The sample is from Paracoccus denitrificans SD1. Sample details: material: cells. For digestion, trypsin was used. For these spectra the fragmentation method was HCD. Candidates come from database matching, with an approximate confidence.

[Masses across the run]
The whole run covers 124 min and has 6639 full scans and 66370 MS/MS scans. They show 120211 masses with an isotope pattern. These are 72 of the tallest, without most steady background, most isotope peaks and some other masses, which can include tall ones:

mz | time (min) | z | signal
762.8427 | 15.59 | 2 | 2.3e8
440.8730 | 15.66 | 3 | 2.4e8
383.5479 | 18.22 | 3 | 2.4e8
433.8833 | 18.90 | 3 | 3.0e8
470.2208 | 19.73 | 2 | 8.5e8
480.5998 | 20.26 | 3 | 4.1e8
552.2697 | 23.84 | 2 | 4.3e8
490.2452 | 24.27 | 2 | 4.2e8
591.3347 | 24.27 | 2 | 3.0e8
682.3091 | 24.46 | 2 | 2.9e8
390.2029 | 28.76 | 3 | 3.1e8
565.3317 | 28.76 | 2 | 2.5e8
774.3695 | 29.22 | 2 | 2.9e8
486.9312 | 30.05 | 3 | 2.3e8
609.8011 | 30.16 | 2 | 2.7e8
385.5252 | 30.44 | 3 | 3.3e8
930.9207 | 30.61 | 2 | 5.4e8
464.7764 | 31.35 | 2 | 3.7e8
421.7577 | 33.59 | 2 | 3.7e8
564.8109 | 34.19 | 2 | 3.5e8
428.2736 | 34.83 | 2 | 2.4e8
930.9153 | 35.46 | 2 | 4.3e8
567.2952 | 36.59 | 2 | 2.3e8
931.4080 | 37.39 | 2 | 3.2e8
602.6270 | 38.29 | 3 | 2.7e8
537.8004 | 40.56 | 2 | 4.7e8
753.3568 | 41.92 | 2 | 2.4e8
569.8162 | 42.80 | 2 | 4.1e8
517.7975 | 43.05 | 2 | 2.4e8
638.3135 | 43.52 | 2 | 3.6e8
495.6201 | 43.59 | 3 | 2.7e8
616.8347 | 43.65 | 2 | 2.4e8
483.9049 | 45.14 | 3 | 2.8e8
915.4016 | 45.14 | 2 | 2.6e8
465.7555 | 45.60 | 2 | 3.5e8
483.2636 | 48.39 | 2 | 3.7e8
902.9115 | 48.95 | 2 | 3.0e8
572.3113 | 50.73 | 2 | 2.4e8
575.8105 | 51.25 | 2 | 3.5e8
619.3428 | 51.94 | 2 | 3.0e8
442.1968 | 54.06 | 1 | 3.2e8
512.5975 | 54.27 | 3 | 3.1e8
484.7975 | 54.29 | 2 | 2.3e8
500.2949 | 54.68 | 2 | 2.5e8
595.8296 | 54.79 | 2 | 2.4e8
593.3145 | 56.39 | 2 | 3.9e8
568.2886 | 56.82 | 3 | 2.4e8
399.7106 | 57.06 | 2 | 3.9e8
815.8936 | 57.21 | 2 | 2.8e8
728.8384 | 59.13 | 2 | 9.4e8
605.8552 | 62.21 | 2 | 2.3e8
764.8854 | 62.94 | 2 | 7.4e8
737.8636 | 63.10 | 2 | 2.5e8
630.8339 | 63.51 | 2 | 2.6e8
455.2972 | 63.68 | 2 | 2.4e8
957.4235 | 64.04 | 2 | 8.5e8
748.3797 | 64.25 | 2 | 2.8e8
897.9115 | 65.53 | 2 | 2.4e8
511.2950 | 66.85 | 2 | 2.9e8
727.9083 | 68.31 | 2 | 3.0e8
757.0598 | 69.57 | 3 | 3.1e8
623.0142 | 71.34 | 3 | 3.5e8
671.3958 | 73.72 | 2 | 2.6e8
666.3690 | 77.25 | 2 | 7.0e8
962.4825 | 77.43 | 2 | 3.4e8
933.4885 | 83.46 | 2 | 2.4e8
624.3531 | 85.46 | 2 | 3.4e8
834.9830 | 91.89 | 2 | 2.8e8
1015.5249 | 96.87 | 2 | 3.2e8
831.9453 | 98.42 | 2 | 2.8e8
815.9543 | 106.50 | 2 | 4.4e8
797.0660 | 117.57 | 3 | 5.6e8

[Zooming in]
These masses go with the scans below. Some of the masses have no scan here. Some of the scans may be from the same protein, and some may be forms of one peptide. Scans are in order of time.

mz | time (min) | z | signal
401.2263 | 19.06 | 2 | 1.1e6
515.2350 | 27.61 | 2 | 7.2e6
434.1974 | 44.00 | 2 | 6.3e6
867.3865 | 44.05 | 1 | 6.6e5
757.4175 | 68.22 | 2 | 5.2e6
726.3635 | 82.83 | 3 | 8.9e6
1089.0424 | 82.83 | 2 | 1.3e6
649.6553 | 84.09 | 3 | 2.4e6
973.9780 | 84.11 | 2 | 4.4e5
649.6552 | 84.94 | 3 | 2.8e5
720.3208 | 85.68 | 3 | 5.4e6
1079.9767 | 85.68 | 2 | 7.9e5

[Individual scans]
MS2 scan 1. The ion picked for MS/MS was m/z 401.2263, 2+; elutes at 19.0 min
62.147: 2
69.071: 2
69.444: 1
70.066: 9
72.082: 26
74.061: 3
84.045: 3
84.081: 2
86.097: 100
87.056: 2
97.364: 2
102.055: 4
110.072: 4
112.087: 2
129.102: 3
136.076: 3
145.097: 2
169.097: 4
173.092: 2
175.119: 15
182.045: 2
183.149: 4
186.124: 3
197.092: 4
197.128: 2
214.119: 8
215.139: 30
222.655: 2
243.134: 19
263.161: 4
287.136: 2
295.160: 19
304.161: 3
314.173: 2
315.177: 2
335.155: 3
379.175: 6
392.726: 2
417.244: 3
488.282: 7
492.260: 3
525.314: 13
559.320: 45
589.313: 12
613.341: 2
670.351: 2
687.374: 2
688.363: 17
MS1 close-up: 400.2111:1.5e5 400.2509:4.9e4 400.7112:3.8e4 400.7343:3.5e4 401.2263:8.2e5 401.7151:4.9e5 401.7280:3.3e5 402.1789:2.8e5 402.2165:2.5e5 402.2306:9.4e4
Fragment assignments:
ion	m/z
imm. E-H2O	84.05
imm. L/I	86.10
imm. E	102.06
imm. R-NH3	112.09
y1	175.12
a2	215.14
b2	243.13
y2-NH3	287.14
y2	304.16
b3	314.17
y3	417.24
y4	488.28
y5	559.32
y6-H2O	670.35
y6	688.36
Best match: IEAAIER, probability 0.50; alternatively IEAALER, probability 0.50
Leucine and isoleucine cannot be told apart here.

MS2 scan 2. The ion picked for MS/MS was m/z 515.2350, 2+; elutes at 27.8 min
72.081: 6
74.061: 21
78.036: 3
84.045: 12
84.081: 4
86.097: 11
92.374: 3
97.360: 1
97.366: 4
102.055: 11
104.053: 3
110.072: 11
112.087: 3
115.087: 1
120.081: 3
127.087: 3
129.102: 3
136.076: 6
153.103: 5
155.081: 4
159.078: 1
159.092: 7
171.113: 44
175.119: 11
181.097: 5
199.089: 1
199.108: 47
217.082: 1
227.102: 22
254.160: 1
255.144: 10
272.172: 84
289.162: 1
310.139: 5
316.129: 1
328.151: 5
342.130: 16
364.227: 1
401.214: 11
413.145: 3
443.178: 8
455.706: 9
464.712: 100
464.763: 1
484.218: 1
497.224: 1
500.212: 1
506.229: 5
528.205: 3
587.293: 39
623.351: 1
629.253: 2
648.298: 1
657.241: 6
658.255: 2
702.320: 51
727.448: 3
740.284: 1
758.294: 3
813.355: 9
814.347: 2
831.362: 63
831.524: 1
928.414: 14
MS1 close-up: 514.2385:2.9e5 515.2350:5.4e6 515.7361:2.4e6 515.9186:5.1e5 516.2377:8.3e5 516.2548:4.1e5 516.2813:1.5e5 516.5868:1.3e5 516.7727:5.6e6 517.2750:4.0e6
Fragment assignments:
ion	m/z
a1	74.06
imm. E-H2O	84.05
imm. E	102.06
imm. R-NH3	112.09
imm. W	159.09
a2	171.11
y1	175.12
b2-H2O	181.10
b2	199.11
internal PE	227.10
y2-H2O	254.16
y2-NH3	255.14
y2	272.17
b3-H2O	310.14
internal WE	316.13
b3	328.15
internal PED	342.13
y3	401.21
b4	443.18
y7-H2O^2	455.71
y7^2	464.71
parent-H2O^2	506.23
internal PEDW	528.21
y4	587.29
b5	629.25
y5	702.32
b6-H2O	740.28
b6	758.29
y6-H2O	813.36
y6	831.36
y7	928.41
Best match: TPEDWEPR, probability 0.99

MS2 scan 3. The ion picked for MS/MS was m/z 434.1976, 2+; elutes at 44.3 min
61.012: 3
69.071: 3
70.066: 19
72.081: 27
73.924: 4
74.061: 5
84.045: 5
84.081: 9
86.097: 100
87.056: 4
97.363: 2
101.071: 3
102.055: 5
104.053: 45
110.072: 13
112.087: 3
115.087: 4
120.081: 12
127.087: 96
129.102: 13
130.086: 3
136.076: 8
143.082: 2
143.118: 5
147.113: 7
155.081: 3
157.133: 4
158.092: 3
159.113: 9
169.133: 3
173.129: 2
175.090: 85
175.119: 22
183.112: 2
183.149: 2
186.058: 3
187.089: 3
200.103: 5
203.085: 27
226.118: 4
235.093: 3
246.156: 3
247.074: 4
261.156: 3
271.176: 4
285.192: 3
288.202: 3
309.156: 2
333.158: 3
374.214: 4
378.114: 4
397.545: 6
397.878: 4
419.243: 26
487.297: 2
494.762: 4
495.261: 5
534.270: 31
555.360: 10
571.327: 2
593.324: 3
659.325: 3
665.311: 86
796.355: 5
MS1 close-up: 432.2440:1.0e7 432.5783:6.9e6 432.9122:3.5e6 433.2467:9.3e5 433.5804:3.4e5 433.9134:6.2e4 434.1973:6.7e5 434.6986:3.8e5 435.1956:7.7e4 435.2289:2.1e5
Fragment assignments:
ion	m/z
imm. L/I	86.10
imm. M	104.05
imm. R-NH3	112.09
y1-NH3	158.09
a2	175.09
y1	175.12
b2	203.09
internal MD	247.07
y2-NH3	271.18
y2	288.20
y5^2	333.16
internal MMD	378.11
y3	419.24
y4	534.27
y5	665.31
y6	796.36
Best match: AMMDMIR, probability 0.99

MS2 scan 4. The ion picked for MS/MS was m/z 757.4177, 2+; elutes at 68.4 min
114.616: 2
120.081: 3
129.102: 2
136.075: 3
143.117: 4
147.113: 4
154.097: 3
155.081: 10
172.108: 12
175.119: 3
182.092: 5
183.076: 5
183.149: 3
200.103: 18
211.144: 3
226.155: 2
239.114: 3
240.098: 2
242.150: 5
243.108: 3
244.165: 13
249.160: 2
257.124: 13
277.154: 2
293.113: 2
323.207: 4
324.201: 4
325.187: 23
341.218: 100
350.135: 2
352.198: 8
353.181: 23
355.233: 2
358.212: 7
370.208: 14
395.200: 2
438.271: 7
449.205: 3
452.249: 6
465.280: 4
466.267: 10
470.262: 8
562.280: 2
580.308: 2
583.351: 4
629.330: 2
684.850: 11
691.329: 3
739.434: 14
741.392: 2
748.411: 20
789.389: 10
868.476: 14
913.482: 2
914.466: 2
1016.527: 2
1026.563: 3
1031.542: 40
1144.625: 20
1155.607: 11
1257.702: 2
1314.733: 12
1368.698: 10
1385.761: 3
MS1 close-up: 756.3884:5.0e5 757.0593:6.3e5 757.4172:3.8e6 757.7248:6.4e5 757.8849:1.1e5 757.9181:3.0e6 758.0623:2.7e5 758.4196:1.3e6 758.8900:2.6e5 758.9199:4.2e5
Fragment assignments:
ion	m/z
y1-H2O	129.10
imm. Y	136.08
y1	147.11
a2	172.11
b2-H2O	182.09
b2-NH3	183.08
b2	200.10
y2-H2O	226.16
b3-H2O	239.11
b3-NH3	240.10
internal AGL	242.15
y2	244.17
internal IY-CO	249.16
b3	257.12
internal IY	277.15
internal YE	293.11
y3-H2O	323.21
y3	341.22
internal YEG	350.14
b4-H2O	352.20
b4-NH3	353.18
internal AGLI	355.23
b4	370.21
internal YEGV	449.21
y4-H2O	452.25
b5-H2O	465.28
b5-NH3	466.27
y4	470.26
y5	583.35
b6-NH3	629.33
y7	739.43
parent-H2O^2	748.41
y8	868.48
b9-H2O	913.48
b9-NH3	914.47
b10-H2O	1026.56
y9	1031.54
y10	1144.63
b11-H2O	1155.61
y11	1257.70
y12	1314.73
y13	1385.76
Best match: QAGLIYEGVLEPPK, probability 0.99

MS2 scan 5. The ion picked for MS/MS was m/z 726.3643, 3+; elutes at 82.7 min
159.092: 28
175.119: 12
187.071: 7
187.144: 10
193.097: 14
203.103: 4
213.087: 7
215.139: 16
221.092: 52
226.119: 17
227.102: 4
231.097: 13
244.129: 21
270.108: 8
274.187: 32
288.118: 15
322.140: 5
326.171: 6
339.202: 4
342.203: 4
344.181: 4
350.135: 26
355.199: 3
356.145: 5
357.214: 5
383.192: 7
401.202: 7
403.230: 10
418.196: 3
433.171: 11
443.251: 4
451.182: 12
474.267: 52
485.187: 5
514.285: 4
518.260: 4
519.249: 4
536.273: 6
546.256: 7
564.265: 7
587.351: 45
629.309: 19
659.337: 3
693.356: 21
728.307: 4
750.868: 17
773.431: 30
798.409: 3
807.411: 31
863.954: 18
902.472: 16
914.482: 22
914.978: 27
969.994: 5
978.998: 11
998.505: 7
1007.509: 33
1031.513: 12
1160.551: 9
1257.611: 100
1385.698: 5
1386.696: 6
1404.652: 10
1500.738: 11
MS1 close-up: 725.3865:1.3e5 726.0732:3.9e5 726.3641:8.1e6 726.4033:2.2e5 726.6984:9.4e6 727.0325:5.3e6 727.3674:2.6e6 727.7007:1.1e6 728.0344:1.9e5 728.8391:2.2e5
Fragment assignments:
ion	m/z
imm. W	159.09
y1	175.12
internal GE	187.07
internal TL-CO	187.14
a2	193.10
internal ET-CO	203.10
internal ET-H2O	213.09
internal TL	215.14
b2	221.09
internal PE	227.10
internal ET	231.10
internal DK	244.13
internal GET-H2O	270.11
y2	274.19
internal GET	288.12
a3	322.14
internal ETL-H2O	326.17
internal LLD	342.20
internal ETL	344.18
b3	350.14
internal KPE	355.20
internal PEE	356.15
internal LDK	357.21
internal GETL	401.20
y3	403.23
b4-H2O	433.17
internal TLLD	443.25
b4	451.18
y4	474.27
internal PEEE	485.19
a5	536.27
b5-H2O	546.26
b5	564.27
y5	587.35
y10^2	629.31
b6-H2O	659.34
y11^2	693.36
y12^2	750.87
y6	773.43
y13-H2O^2	798.41
y13^2	807.41
y14^2	863.95
y7	902.47
y15^2	914.48
y15^2 13C	914.98
y16-H2O^2	969.99
y16^2	979.00
y17-H2O^2	998.51
y17^2	1007.51
y8	1031.51
y9	1160.55
y10	1257.61
y11	1385.70
y11 13C	1386.70
b12	1404.65
y12	1500.74
Best match: YGETLLDKPEEEWLAEVR, probability 0.99

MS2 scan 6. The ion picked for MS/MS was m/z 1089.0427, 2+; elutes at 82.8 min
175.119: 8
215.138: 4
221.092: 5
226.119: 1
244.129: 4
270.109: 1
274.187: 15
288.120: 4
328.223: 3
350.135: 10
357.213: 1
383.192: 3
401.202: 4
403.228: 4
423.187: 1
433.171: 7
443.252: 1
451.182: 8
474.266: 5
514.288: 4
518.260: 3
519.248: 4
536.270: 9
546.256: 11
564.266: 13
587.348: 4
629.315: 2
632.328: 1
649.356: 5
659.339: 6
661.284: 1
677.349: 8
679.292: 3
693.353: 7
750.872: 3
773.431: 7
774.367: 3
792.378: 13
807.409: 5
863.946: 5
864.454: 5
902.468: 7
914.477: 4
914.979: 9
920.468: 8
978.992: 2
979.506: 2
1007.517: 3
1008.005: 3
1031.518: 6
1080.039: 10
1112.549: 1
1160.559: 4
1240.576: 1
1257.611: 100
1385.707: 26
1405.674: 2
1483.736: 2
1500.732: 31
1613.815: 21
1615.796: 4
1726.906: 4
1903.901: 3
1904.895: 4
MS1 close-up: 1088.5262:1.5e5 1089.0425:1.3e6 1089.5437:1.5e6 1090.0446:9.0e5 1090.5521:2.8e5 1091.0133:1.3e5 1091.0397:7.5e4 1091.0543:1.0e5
The same neutral mass as scan 5, in a different charge state and at about the same time. Recurring here: scan 5's y11^2, y12, y12^2, y13^2, y14^2, y15^2, y16^2 and y17^2.
Fragment assignments:
ion	m/z
y1	175.12
internal TL	215.14
b2	221.09
internal DK	244.13
internal GET-H2O	270.11
y2	274.19
internal GET	288.12
internal TLL	328.22
b3	350.14
internal LDK	357.21
internal GETL	401.20
y3	403.23
a4	423.19
b4-H2O	433.17
internal TLLD	443.25
b4	451.18
y4	474.27
a5	536.27
b5-H2O	546.26
b5	564.27
y5	587.35
y10^2	629.32
a6	649.36
b6-H2O	659.34
b6	677.35
y11^2	693.35
y12^2	750.87
y6	773.43
b7-H2O	774.37
b7	792.38
y13^2	807.41
y14^2	863.95
y14^2 13C	864.45
y7	902.47
y15^2	914.48
y15^2 13C	914.98
b8	920.47
y16^2	978.99
y17^2	1007.52
y8	1031.52
parent-H2O^2	1080.04
y9	1160.56
y10-NH3	1240.58
y10	1257.61
y11	1385.71
y12	1500.73
y13	1613.82
y14	1726.91
b16	1903.90
b16 13C	1904.90
Best match: YGETLLDKPEEEWLAEVR, probability 0.99

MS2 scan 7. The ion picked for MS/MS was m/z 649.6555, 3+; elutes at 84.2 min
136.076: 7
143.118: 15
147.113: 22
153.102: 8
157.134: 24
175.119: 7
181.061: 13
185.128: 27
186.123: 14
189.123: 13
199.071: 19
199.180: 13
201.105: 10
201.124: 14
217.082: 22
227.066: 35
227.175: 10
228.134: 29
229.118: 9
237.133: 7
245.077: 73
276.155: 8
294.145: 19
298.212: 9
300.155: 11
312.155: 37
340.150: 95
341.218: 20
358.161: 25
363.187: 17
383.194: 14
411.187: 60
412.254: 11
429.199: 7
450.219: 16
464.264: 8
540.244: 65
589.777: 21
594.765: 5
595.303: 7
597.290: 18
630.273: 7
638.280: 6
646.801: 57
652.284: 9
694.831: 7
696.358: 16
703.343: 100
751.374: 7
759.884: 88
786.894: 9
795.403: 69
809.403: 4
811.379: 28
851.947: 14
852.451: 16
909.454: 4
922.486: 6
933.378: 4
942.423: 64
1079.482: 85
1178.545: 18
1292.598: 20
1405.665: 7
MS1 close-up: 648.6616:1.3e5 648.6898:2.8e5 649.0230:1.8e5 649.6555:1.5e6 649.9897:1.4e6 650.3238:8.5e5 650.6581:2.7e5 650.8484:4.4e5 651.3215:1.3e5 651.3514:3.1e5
Fragment assignments:
ion	m/z
y1	147.11
internal LA-CO	157.13
internal LA	185.13
internal LL-CO	199.18
internal DL-CO	201.12
a2	217.08
b2-H2O	227.07
internal LL	227.18
internal LN	228.13
internal DL	229.12
internal VH	237.13
b2	245.08
y2	276.16
internal LAL	298.21
internal DLA	300.16
b3-H2O	340.15
internal LLN	341.22
b3	358.16
y3	363.19
b4-H2O	411.19
internal ALLN	412.25
b4	429.20
y4	450.22
internal LNVH	464.26
y9^2	540.24
y10^2	589.78
y5	597.29
y11^2	646.80
y12-NH3^2	694.83
y6	696.36
y12^2	703.34
y13-NH3^2	751.37
y13^2	759.88
y14-NH3^2	786.89
y14^2	795.40
y7	811.38
y15^2	851.95
y15^2 13C	852.45
y16^2	909.45
y8	942.42
y9	1079.48
y10	1178.55
y11	1292.60
y12	1405.67
Best match: EDLALLNVHMDVFSSEK, probability 0.99

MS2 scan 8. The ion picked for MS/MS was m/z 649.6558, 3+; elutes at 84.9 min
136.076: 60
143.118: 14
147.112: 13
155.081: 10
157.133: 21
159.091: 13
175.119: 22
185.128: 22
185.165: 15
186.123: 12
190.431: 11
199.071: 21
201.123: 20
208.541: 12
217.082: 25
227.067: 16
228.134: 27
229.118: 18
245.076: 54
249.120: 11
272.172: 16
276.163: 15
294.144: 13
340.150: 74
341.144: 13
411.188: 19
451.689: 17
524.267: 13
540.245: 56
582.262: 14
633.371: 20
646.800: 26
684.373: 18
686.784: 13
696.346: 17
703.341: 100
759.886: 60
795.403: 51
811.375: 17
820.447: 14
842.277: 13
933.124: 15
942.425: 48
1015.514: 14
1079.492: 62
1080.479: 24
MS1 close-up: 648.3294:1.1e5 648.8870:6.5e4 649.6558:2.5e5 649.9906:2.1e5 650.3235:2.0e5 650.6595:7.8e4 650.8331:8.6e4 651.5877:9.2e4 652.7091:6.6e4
The same precursor as scan 7. Recurring here: scan 7's y7, y8, y9, y9^2, y11^2, y12^2, y13^2 and y14^2.
Fragment assignments:
ion	m/z
y1	147.11
internal LA-CO	157.13
internal LA	185.13
internal DL-CO	201.12
a2	217.08
b2-H2O	227.07
internal LN	228.13
internal DL	229.12
b2	245.08
b3-H2O	340.15
b4-H2O	411.19
b5-H2O	524.27
y9^2	540.25
y11^2	646.80
y6	696.35
y12^2	703.34
y13^2	759.89
y14^2	795.40
y7	811.38
y8	942.43
y9	1079.49
Best match: EDLALLNVHMDVFSSEK, probability 0.99

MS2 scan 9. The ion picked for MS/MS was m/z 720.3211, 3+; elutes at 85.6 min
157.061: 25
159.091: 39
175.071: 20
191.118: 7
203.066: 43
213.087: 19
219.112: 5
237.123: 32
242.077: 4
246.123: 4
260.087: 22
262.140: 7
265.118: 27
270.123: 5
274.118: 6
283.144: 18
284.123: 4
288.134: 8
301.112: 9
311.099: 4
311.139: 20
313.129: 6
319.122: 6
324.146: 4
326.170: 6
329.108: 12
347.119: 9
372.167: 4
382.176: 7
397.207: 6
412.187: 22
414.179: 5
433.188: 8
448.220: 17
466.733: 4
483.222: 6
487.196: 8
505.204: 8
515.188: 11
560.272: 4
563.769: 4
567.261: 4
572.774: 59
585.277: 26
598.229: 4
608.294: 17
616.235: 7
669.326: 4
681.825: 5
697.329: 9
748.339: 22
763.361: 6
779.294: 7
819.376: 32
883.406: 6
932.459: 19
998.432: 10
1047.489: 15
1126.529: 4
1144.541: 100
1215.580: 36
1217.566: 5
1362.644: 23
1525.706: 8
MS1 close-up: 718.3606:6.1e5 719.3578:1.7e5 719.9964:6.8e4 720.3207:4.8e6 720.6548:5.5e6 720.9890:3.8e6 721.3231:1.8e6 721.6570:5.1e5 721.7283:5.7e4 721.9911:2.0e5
Fragment assignments:
ion	m/z
imm. W	159.09
a2	175.07
internal FA-CO	191.12
b2	203.07
internal PD	213.09
internal FA	219.11
internal TY-CO	237.12
b3-H2O	242.08
internal SW-CO	246.12
b3	260.09
y2	262.14
internal TY	265.12
internal WT-H2O	270.12
internal SW	274.12
internal YF-CO	283.14
internal APD	284.12
internal WT	288.13
internal YF	311.14
a4	319.12
internal HW	324.15
internal PDI	326.17
b4-H2O	329.11
b4	347.12
internal AYH	372.17
internal YFA	382.18
internal APDI	397.21
internal TYF	412.19
y3	448.22
y7^2	466.73
internal TYFA	483.22
b5-H2O	515.19
internal PDIAY	560.27
y9-H2O^2	563.77
y4-H2O	567.26
y9^2	572.77
y4	585.28
y10^2	608.29
b6-H2O	616.24
y11^2	681.83
internal PDIAYH	697.33
y5	748.34
y12^2	763.36
b7-H2O	779.29
y6	819.38
y7	932.46
y8	1047.49
y9-H2O	1126.53
y9	1144.54
y10	1215.58
y11	1362.64
y12	1525.71
Best match: SDGSWTYFAPDIAYHWDK, probability 0.99

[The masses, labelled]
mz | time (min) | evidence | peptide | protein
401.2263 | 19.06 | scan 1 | IEAAIER (I or L uncertain) | argS
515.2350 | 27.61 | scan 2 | TPEDWEPR | argS
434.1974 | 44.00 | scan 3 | AMMDMIR | argS
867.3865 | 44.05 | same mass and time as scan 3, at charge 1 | AMMDMIR | argS
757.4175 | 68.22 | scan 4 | QAGLIYEGVLEPPK | argS
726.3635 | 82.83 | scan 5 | YGETLLDKPEEEWLAEVR | argS
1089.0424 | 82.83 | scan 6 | YGETLLDKPEEEWLAEVR | argS
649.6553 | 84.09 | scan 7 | EDLALLNVHMDVFSSEK | argS
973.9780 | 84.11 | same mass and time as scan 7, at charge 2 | EDLALLNVHMDVFSSEK | argS
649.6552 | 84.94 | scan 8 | EDLALLNVHMDVFSSEK | argS
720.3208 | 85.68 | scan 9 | SDGSWTYFAPDIAYHWDK | argS
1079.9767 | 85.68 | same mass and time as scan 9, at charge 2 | SDGSWTYFAPDIAYHWDK | argS

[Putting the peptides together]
- Scans 1, 2, 3, 4, 5, 6, 7, 8 and 9: 7 peptides of Arginine--tRNA ligase (argS, A1B373). These scans cover residues 217-234, 240-263, 271-277, 280-293, 296-303 and 324-341 of its 581 residues.